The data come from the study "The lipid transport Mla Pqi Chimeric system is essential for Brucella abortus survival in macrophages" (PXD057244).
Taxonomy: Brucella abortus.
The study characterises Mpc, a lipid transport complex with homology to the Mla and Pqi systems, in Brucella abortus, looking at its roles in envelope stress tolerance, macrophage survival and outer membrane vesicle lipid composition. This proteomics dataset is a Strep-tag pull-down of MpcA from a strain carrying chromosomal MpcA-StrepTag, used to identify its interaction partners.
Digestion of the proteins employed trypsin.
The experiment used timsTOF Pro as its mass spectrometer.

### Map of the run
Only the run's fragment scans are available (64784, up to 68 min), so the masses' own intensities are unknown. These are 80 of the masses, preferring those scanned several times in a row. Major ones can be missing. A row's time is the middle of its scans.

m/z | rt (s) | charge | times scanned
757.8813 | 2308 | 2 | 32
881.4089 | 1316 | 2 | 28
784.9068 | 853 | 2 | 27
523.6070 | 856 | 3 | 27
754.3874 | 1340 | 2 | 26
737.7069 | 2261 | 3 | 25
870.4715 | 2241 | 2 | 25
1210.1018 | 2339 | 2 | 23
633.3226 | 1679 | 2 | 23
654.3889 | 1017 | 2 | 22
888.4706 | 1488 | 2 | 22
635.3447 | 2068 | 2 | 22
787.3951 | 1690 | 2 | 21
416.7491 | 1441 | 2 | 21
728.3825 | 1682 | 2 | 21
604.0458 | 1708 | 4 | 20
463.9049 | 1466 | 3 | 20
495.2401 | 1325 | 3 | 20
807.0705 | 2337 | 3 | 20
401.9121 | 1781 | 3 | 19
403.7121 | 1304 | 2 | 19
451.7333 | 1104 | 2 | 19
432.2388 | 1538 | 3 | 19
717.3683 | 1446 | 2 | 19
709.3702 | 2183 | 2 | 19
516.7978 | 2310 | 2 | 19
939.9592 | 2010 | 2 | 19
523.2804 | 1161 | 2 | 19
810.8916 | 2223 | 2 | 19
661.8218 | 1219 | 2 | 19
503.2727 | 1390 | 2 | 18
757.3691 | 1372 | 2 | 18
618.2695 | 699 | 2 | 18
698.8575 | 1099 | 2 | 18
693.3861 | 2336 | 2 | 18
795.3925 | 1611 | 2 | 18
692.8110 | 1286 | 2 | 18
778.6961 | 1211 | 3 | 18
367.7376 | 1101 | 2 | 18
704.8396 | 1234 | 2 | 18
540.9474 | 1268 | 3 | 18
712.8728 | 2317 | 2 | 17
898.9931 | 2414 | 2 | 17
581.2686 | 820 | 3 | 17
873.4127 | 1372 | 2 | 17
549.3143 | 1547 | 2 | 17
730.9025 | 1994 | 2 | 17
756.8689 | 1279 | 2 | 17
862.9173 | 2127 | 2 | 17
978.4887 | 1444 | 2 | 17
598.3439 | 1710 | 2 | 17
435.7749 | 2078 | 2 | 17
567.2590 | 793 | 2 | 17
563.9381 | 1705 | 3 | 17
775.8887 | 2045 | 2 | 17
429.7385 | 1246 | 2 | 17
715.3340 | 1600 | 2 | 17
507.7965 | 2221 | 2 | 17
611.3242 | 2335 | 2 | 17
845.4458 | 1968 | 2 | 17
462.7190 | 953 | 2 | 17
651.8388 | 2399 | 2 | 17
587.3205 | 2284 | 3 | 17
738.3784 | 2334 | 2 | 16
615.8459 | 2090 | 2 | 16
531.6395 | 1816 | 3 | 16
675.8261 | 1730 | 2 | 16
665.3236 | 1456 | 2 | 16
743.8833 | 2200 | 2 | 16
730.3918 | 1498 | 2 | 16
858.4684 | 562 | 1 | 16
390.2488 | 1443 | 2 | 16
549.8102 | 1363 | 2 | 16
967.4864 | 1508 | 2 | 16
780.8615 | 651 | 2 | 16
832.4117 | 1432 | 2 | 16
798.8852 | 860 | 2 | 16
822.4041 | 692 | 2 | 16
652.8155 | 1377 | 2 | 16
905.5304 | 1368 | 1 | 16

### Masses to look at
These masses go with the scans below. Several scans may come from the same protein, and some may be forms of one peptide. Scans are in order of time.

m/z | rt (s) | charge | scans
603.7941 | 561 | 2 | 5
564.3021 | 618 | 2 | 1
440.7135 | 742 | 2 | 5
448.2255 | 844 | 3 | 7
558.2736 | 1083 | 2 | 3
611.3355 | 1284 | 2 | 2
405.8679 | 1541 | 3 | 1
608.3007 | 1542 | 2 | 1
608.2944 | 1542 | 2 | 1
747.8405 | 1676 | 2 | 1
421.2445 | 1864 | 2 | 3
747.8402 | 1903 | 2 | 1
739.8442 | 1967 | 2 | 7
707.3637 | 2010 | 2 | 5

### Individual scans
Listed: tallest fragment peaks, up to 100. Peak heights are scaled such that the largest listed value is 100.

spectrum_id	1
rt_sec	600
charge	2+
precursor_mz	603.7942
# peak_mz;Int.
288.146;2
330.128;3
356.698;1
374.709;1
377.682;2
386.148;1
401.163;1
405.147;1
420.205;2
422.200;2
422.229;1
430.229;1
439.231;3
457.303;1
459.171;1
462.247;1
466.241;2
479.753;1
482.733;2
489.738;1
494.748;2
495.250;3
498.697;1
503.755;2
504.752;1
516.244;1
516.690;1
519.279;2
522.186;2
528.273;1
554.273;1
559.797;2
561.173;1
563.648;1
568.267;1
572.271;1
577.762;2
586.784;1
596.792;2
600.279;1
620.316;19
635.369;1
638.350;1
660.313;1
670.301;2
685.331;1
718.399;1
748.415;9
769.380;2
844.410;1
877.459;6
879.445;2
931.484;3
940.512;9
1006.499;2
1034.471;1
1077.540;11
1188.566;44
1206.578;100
Ions assigned:
precursor: 1206.578
y(5): 620.316
y(9): 1077.540
y(6): 748.415
y(7): 877.459
b(3): 330.128
y(7)(2+): 439.231
y(3): 420.205
y(4): 519.279
y(8)(2+): 503.755
b(7)-18: 769.380
y(8): 1006.499
y(8)-18(2+): 494.748
b(6)-18: 670.301
y(7)-18(2+): 430.229
b(4): 459.171
y(6)(2+): 374.709
Proposed peptide: EAEEKTVNMR [almost certain]

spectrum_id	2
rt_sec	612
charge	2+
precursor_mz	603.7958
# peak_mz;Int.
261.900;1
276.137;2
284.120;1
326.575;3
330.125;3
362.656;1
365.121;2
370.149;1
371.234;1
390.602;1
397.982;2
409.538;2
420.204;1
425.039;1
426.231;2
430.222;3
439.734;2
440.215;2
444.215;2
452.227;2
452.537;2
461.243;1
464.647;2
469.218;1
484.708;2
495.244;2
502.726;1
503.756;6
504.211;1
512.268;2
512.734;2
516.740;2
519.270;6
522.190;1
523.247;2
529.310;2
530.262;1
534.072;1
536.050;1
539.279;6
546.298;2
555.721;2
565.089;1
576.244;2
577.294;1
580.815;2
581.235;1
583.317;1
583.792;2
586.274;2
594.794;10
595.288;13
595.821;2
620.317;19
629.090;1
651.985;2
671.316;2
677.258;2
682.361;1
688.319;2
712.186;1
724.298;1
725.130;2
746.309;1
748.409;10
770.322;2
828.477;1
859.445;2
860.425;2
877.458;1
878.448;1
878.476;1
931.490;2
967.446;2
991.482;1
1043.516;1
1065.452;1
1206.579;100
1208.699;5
The same precursor as scan 1 and at about the same time. Recurring here: scan 1's b(3), y(3), y(4), y(5), y(6), y(7) and y(8)(2+).
Ions assigned:
precursor: 1206.579
y(5): 620.317
precursor-17(2+): 595.288
precursor-18(2+): 594.794
y(6): 748.409
y(8)(2+): 503.756
y(9)(2+): 539.279
y(4): 519.270
y(7)-18(2+): 430.222
b(3): 330.125
b(9)(2+): 516.740
y(8)-17(2+): 495.244
y(7)-17: 860.425
y(7)-18: 859.445
b(6): 688.319
y(9)-18(2+): 530.262
y(7): 877.458
y(3): 420.204
Proposed peptide: EAEEKTVNMR [almost certain]

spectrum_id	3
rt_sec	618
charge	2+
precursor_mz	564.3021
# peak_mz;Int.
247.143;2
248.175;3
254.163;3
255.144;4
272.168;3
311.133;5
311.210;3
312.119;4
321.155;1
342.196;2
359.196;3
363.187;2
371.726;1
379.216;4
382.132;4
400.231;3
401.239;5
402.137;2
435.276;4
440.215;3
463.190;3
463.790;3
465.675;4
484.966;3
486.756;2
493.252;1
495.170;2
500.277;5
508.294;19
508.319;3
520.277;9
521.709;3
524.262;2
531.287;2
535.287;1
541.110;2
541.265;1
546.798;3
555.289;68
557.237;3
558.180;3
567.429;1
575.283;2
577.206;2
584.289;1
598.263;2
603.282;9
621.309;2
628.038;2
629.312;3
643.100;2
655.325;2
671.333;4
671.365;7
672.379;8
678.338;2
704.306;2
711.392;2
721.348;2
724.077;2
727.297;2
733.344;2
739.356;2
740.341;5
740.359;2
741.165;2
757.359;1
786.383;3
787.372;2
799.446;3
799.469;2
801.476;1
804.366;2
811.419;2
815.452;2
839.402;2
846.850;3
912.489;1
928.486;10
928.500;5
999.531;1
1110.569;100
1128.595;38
Ions assigned:
precursor-18(2+): 555.289
y(4): 508.294
b(5)-17: 603.282
y(5): 671.365
y(7): 928.500
b(3)-18: 311.133
y(8)(2+): 500.277
b(6)-17: 740.341
y(2)-17: 255.144
b(3)-17: 312.119
b(4)-17: 440.215
y(2): 272.168
y(6): 799.446
y(6)(2+): 400.231
b(7)-17: 839.402
b(6)-18: 739.356
y(8): 999.531
b(6): 757.359
Proposed peptide: QAEKYHVPR [almost certain]

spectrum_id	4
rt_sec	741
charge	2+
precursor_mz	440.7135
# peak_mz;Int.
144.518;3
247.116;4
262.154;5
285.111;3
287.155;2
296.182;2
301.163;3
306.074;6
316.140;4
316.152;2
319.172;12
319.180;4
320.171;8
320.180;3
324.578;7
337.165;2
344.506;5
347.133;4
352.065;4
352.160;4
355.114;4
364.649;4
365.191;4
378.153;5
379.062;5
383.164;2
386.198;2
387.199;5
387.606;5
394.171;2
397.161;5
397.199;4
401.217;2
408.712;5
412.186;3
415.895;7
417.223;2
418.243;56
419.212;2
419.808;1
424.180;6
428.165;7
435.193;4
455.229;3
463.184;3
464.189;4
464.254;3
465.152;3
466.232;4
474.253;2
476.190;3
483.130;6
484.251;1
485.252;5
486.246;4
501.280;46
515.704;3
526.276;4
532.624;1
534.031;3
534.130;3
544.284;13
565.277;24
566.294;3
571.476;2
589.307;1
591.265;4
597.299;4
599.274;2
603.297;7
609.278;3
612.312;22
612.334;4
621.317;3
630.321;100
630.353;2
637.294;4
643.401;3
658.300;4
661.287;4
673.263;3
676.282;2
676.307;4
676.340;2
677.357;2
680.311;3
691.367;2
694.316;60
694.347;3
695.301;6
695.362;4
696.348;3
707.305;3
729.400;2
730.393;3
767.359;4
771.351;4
Ions assigned:
y(6)-64: 630.321
y(6): 694.316
y(4): 418.243
y(5)-64: 501.280
y(5): 565.277
y(3): 319.172
precursor-64(2+): 408.712
y(2): 262.154
y(7)(2+): 397.199
y(6)-18: 676.307
a(4): 435.193
b(4): 463.184
y(3)-18: 301.163
y(4)-17: 401.217
b(3): 316.152
Proposed peptide: SVEM[Oxidation]VGSR [almost certain]

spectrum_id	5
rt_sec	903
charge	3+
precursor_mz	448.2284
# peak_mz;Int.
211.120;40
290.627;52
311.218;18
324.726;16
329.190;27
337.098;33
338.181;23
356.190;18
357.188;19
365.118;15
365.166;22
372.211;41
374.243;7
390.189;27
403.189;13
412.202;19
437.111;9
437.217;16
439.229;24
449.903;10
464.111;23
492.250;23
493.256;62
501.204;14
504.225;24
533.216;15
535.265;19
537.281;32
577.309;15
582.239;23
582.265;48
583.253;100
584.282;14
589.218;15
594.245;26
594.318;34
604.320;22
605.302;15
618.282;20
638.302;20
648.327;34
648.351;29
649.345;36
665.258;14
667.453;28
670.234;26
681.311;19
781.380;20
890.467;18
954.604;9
Ions assigned:
b(6)-18(2+): 372.211
b(2)-17: 211.120
b(5): 648.351
a(3): 329.190
y(2): 338.181
b(3): 357.188
b(7): 890.467
Proposed peptide: AREYKIEDYR [less likely]

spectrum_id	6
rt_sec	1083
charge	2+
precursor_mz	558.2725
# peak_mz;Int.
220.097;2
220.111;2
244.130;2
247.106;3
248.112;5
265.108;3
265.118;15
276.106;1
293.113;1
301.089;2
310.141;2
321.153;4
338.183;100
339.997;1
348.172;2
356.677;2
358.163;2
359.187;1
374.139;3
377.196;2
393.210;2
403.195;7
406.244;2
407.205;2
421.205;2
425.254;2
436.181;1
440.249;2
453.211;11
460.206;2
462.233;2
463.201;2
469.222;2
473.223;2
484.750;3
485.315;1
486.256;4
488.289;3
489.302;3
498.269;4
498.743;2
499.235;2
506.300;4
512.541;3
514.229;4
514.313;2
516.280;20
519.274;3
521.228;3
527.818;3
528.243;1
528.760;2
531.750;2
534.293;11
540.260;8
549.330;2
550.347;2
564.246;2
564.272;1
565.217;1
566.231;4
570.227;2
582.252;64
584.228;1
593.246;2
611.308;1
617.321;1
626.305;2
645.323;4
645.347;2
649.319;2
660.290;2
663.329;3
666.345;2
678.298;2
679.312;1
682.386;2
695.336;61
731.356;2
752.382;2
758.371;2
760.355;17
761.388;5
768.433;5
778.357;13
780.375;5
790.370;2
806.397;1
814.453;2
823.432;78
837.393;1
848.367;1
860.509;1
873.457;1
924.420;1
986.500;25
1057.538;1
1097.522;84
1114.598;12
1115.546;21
Ions assigned:
y(2): 338.183
y(6): 823.432
y(4): 582.252
y(5): 695.336
y(7): 986.500
b(4)-18: 516.280
b(6)-18: 760.355
a(2): 265.118
b(6): 778.357
b(4): 534.293
y(3): 453.211
b(3)-18: 403.195
internal-KIED: 486.256
y(2)-17: 321.153
a(4): 506.300
b(5)-18: 645.323
y(7)-18(2+): 484.750
internal-IEDY: 521.228
b(5): 663.329
y(5)(2+): 348.172
y(4)-18: 564.246
internal-IED: 358.163
b(3): 421.205
a(3): 393.210
y(3)-17: 436.181
b(2): 293.113
Proposed peptide: EYKIEDYR [almost certain]

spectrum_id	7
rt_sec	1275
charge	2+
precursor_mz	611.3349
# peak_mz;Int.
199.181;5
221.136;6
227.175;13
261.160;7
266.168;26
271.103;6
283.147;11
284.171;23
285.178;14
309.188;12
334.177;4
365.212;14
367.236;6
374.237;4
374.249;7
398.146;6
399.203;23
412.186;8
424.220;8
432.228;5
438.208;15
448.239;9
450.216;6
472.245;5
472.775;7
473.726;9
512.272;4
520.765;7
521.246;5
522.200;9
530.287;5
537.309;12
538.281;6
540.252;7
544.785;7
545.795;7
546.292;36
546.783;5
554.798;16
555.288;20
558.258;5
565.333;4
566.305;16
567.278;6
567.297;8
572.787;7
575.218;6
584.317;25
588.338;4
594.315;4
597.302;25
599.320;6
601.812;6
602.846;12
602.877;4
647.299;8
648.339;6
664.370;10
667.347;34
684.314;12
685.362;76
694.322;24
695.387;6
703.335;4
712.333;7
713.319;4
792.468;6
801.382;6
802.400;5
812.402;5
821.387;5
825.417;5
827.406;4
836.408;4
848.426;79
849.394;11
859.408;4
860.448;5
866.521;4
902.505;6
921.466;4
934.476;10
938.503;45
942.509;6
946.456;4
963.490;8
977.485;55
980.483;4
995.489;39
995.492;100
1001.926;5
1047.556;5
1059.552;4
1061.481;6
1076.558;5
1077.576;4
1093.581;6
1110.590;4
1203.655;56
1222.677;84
Ions assigned:
y(8): 995.492
y(7): 848.426
y(6): 685.362
y(8)-18: 977.485
b(8): 938.503
y(6)-18: 667.347
y(5): 584.317
y(2): 284.171
y(3): 399.203
y(9)(2+): 554.798
internal-GKN[Deamidated]H: 438.208
b(2): 227.175
b(4): 537.309
internal-FYT: 412.186
y(5)-17: 567.297
internal-LF: 261.160
y(9)-18(2+): 545.795
b(3): 374.249
b(9)(2+): 538.281
b(6): 695.387
a(2): 199.181
y(6)-18(2+): 334.177
b(8)-17: 921.466
Proposed peptide: ILFYTGKN[Deamidated]HK [almost certain]

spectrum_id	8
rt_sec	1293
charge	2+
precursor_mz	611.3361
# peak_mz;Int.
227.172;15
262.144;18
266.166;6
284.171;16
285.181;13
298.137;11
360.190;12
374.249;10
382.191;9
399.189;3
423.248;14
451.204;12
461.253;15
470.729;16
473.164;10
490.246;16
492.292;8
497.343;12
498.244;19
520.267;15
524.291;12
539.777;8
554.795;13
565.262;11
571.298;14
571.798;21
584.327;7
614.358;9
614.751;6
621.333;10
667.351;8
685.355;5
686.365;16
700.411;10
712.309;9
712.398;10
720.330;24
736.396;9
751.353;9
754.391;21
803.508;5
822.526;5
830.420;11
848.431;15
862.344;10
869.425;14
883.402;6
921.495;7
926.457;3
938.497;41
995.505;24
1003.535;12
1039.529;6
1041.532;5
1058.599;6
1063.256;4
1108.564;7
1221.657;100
Same precursor as scan 7 and at about the same time. Shared peaks include scan 7's b(2), b(3), b(8), y(2), y(6), y(7), y(8) and y(9)(2+).
Ions assigned:
precursor: 1221.657
b(8): 938.497
y(8): 995.505
y(8)(2+): 498.244
y(2): 284.171
y(7): 848.431
b(2): 227.172
y(9)(2+): 554.795
y(7)-18: 830.420
b(3): 374.249
y(6)-18: 667.351
y(9): 1108.564
y(6): 685.355
Proposed peptide: ILFYTGKN[Deamidated]HK [almost certain]

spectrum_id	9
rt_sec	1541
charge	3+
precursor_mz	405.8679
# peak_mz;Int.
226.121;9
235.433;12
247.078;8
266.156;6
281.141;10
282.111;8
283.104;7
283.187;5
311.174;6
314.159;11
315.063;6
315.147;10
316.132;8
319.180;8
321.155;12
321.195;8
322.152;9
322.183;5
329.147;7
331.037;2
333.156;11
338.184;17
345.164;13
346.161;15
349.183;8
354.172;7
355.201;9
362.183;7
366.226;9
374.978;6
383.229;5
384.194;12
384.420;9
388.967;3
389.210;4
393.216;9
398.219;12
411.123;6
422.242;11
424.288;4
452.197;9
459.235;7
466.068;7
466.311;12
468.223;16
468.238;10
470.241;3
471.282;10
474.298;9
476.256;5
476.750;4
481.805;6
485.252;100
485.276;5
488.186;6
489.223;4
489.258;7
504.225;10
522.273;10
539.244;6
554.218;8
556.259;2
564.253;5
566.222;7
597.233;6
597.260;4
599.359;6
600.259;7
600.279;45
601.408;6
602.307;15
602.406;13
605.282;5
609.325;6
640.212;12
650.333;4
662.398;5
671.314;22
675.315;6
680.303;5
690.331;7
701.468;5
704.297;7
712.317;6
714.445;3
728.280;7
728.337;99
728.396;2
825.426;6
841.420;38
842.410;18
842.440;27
Ions assigned:
y(3): 485.252
y(6): 728.337
y(4): 600.279
y(7): 841.420
y(5): 671.314
y(2): 338.184
y(3)-17: 468.223
y(2)-17: 321.155
b(2): 247.078
y(8)-18(2+): 476.256
y(8)-17(2+): 476.750
b(4)-18: 470.241
Proposed peptide: MDKIGADFYR [almost certain]

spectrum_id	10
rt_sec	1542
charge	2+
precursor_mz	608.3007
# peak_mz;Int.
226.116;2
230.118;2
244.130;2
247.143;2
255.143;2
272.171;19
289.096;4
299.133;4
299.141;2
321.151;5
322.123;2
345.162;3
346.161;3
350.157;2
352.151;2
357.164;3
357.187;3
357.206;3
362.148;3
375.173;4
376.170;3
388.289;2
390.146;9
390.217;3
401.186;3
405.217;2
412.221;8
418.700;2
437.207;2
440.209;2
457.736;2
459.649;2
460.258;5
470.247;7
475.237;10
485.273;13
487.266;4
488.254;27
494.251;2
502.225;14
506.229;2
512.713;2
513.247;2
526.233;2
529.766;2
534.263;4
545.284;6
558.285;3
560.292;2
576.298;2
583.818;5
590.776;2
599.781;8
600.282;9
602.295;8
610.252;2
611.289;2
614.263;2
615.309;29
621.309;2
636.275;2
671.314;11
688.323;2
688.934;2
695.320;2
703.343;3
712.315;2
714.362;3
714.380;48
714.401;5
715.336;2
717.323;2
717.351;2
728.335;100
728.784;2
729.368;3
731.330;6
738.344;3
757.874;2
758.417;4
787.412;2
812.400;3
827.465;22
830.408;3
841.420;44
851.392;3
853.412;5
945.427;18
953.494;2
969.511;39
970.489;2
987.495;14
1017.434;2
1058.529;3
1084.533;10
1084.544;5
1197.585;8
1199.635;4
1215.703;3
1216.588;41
The same neutral mass as scan 9, in a different charge state and at about the same time. Shared peaks include scan 9's y(4), y(5), y(6) and y(7).
Ions assigned:
y(6): 728.335
y(7): 841.420
y(8): 969.511
b(4): 488.254
y(5): 671.314
y(4): 600.282
precursor-17(2+): 599.781
b(4)-18: 470.247
b(5): 545.284
b(7): 731.330
a(4): 460.258
y(9): 1084.544
y(2)-17: 321.151
b(3): 375.173
y(9)-17(2+): 534.263
a(7): 703.343
b(3)-18: 357.164
Proposed peptide: MDKIGADFYR [highly likely]
Further peaks fit a co-eluting peptide: TGAC[Carbamidomethyl]IVEVDPR/2 at m/z 608.80, with y(2) 272.171, b(4) 390.146, b(6) 602.295, y(5) 615.309, y(6) 714.380, y(7) 827.465, b(8) 830.408, y(8) 987.495, y(9) 1058.529

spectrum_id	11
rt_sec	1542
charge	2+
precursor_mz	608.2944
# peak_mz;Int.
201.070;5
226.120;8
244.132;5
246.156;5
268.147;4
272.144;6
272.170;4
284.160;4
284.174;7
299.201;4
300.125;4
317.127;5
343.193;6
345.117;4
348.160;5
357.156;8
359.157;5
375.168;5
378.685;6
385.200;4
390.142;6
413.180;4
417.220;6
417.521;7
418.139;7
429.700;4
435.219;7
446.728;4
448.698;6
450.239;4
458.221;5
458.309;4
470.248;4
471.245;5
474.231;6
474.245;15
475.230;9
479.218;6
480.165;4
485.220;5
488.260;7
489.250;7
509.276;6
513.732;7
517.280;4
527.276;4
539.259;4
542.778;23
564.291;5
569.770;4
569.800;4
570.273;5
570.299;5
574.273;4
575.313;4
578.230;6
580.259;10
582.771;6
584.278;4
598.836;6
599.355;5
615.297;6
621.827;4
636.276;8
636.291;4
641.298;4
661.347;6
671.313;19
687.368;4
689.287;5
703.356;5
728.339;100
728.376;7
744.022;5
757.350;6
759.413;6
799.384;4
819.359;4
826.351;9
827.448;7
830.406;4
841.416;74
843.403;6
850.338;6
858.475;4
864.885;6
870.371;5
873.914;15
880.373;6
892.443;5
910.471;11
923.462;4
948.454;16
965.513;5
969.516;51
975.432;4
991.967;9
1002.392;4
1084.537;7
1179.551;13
Same neutral mass as scan 9, in a different charge state and at about the same time. The peaks in common include scan 9's y(5), y(6) and y(7).
Ions assigned:
y(6): 728.339
y(7): 841.416
y(8): 969.516
y(9)(2+): 542.778
y(5): 671.313
b(3)-18: 357.156
y(9): 1084.537
b(4): 488.260
b(3): 375.168
b(4)-18: 470.248
Proposed peptide: MDKIGADFYR [almost certain]
Further peaks fit a co-eluting peptide: SLM[Oxidation]VHVGGDNYSDKPEPLGGGGAR/4 at m/z 608.04, with y(2) 246.156, b(3) 348.160, y(5) 417.220, y(6) 474.245, y(10) 910.471

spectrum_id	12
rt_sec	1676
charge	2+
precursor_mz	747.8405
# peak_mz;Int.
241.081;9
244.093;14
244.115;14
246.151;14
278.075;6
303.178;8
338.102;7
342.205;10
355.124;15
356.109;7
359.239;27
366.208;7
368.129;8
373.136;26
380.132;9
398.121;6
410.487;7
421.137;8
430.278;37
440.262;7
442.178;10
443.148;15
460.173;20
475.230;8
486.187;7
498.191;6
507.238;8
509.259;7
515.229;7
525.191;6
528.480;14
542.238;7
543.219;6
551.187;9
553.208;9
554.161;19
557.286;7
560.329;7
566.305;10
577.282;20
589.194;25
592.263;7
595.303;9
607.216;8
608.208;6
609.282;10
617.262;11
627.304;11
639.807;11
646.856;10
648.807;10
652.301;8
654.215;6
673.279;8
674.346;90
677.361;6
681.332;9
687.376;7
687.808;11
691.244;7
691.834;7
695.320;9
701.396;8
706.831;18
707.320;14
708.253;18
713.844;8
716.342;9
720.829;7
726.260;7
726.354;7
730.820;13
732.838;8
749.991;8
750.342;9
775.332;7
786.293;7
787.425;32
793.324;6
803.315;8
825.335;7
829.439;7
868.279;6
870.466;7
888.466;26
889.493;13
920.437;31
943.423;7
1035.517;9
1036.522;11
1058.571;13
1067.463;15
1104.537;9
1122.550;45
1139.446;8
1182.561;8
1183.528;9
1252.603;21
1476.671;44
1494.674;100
Ions assigned:
precursor: 1494.674
y(6): 674.346
y(10): 1122.550
y(4): 430.278
y(7): 787.425
y(3): 359.239
b(3): 373.136
b(5)-18: 589.194
b(4): 460.173
b(6): 708.253
b(3)-18: 355.124
b(4)-17: 443.148
b(2): 244.093
y(9)+i: 1036.522
y(12)-18(2+): 681.332
y(10)-18: 1104.537
y(9): 1035.517
b(7)-18: 803.315
y(8)-18: 870.466
b(3)-17: 356.109
y(9)-18(2+): 509.259
Proposed peptide: DQESM[Oxidation]TLDEAIAR [almost certain]

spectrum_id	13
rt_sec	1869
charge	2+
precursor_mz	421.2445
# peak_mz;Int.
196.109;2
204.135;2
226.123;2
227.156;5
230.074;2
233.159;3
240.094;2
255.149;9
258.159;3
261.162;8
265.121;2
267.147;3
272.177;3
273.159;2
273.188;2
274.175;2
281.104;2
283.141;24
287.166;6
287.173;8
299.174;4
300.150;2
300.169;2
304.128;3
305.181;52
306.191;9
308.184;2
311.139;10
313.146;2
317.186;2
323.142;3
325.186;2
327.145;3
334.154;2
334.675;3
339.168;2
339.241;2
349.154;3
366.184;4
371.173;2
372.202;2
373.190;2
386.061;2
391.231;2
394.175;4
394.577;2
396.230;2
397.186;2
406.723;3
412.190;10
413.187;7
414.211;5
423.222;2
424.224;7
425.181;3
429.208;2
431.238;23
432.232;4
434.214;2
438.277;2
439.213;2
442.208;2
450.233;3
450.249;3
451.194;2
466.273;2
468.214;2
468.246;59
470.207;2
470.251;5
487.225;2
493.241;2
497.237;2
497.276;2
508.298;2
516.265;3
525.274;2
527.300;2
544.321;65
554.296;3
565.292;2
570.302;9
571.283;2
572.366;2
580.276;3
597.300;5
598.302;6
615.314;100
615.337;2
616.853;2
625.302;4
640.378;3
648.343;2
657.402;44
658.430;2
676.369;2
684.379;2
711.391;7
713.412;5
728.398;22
Compared with scan 7, this peptide measures about 380.18 Da lighter. Moved by the same mass: that scan's y(5) to 204.135 (y(2) here), y(6) to 305.181 (y(3) here), y(7) to 468.246 (y(4) here), y(8) to 615.314 (y(5) here).
Ions assigned:
y(5): 615.314
y(4): 468.246
y(3): 305.181
y(6): 728.398
internal-FYT: 412.190
y(3)-18: 287.173
internal-LFY: 424.224
y(5)-18: 597.300
internal-FYT-18: 394.175
y(4)-18: 450.233
internal-LFYT: 525.274
y(2): 204.135
Proposed peptide: ILFYTGK [almost certain]
Further peaks fit a co-eluting peptide: WLINAAR/2 at m/z 422.24, with b(2) 300.169, y(4) 431.238, b(4) 527.300, y(5) 544.321, y(6) 657.402

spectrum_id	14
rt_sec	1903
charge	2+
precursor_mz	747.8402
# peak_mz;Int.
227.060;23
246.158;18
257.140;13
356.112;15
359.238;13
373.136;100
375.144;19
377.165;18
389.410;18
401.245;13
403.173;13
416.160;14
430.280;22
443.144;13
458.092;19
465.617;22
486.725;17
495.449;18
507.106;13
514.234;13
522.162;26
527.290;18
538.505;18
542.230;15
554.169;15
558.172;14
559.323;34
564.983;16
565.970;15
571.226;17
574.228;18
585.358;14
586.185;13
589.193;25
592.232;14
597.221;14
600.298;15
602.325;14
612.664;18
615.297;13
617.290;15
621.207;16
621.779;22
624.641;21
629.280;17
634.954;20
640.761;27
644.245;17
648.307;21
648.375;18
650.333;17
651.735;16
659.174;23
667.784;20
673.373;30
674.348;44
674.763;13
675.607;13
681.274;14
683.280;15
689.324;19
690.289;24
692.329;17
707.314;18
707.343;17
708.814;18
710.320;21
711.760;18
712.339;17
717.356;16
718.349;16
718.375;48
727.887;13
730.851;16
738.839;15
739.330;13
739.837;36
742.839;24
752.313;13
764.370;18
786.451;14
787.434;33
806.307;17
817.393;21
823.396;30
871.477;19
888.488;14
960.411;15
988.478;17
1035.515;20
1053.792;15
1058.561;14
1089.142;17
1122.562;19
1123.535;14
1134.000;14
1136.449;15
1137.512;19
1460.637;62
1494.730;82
The same precursor as scan 12, but 4 min later. Recurring here: that scan's b(3), y(3), y(4), y(6), y(7), y(9) and y(10).
Ions assigned:
b(3): 373.136
y(6): 674.348
y(5): 559.323
y(7): 787.434
b(5)-18: 589.193
y(4): 430.280
y(9): 1035.515
y(10): 1122.562
y(2): 246.158
b(3)-17: 356.112
precursor-18(2+): 738.839
b(10): 1136.449
y(11)-18(2+): 617.290
y(8): 888.488
y(3): 359.238
precursor-17(2+): 739.330
b(4)-17: 443.144
Proposed peptide: DQESM[Oxidation]TLDEAIAR [almost certain]

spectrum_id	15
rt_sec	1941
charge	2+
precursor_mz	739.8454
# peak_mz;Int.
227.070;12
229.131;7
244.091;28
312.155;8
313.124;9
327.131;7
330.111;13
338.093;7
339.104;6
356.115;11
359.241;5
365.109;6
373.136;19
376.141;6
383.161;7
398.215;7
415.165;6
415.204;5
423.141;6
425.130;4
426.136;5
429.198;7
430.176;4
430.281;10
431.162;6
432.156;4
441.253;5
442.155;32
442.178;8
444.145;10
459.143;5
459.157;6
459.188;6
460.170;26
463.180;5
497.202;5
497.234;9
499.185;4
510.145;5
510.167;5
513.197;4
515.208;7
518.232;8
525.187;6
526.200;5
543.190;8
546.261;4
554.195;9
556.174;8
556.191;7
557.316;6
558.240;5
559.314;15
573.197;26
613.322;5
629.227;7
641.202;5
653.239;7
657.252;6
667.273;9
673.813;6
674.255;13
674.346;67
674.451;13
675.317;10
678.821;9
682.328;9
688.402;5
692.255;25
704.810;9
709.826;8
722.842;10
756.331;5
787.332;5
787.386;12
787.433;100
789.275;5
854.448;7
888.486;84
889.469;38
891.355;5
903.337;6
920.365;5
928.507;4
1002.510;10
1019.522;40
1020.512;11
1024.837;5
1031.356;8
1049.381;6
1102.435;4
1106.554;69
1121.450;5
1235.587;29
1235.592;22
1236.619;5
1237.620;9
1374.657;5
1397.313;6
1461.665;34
Relative to scan 14, the neutral mass is about 15.99 Da lighter. The peaks in common include scan 14's b(3), y(3), y(4), y(5), y(6), y(7) and y(8). Moved by the same mass: scan 14's y(9) to 1019.522, y(10) to 1106.554.
Ions assigned:
y(7): 787.433
y(8): 888.486
y(10): 1106.554
y(6): 674.346
y(9): 1019.522
b(4)-18: 442.155
b(2): 244.091
b(5)-18: 573.197
b(4): 460.170
b(6): 692.255
y(11): 1235.592
b(3): 373.136
y(5): 559.314
b(6)-18: 674.255
b(2)-17: 227.070
b(3)-17: 356.115
y(4): 430.281
y(12)(2+): 682.328
internal-LDEA: 429.198
y(2)-17: 229.131
b(8)-17: 903.337
y(12)-17(2+): 673.813
y(3): 359.241
b(8): 920.365
b(7)-18: 787.332
b(10)-18: 1102.435
Proposed peptide: DQESMTLDEAIAR [almost certain]

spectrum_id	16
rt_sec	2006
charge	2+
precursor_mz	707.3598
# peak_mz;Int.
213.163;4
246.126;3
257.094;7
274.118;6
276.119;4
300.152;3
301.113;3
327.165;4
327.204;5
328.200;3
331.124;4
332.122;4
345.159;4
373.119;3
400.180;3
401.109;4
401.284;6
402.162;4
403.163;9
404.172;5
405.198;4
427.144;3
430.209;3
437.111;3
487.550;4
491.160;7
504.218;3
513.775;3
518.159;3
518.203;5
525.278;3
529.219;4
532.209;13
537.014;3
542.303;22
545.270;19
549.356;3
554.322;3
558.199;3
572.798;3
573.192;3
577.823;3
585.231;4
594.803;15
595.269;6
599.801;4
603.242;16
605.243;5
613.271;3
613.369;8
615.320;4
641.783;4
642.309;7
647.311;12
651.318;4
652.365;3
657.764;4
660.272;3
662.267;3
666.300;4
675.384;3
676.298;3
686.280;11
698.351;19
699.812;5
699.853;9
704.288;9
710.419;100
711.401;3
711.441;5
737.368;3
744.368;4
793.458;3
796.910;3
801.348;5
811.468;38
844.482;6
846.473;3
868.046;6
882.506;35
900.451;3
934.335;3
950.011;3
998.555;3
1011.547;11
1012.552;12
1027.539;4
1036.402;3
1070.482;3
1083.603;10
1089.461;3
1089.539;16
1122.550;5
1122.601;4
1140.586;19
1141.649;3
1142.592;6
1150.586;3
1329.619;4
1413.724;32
Ions assigned:
y(6): 710.419
y(7): 811.468
y(8): 882.506
precursor-18(2+): 698.351
y(10): 1140.586
b(5): 603.242
b(4): 532.209
y(9)+i: 1012.552
y(9): 1011.547
b(6)-18: 686.280
b(6): 704.288
b(3): 403.163
y(5): 613.369
y(11)-17(2+): 642.309
y(3): 401.284
b(2): 274.118
b(7): 801.348
b(5)-18: 585.231
a(6): 676.298
a(2): 246.126
y(7)-18: 793.458
Proposed peptide: LC[Carbamidomethyl]EEATPPDLLR [almost certain]

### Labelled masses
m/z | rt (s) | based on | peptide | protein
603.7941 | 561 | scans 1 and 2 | EAEEKTVNMR | thrS
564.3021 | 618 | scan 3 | QAEKYHVPR | fusA
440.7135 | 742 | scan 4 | SVEM[Oxidation]VGSR | fusA
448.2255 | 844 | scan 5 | AREYKIEDYR (only a guess) | fusA, if the peptide is right
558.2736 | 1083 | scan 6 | EYKIEDYR | fusA
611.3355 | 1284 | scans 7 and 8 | ILFYTGKN[Deamidated]HK | fusA
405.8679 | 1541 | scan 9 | MDKIGADFYR | fusA
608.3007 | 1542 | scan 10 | MDKIGADFYR | fusA
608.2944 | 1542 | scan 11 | MDKIGADFYR | fusA
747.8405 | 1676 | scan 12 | DQESM[Oxidation]TLDEAIAR | thrS
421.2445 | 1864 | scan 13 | ILFYTGK | fusA
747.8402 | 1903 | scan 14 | DQESM[Oxidation]TLDEAIAR | thrS
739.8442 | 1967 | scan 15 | DQESMTLDEAIAR | thrS
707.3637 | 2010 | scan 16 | LC[Carbamidomethyl]EEATPPDLLR | thrS

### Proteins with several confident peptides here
- Scans 1, 2, 12, 14, 15 and 16: 3 peptides of Threonine--tRNA ligase (thrS, Q57D65). These scans cover residues 614-623 and 629-653 of its 658 residues.
- Scans 3, 4, 6, 7, 8, 9, 10, 11 and 13: 6 peptides of Elongation factor G (fusA, Q57CQ5). These scans cover residues 4-11, 30-39, 127-135 and 142-159 of its 694 residues. Scan 5 may belong here too.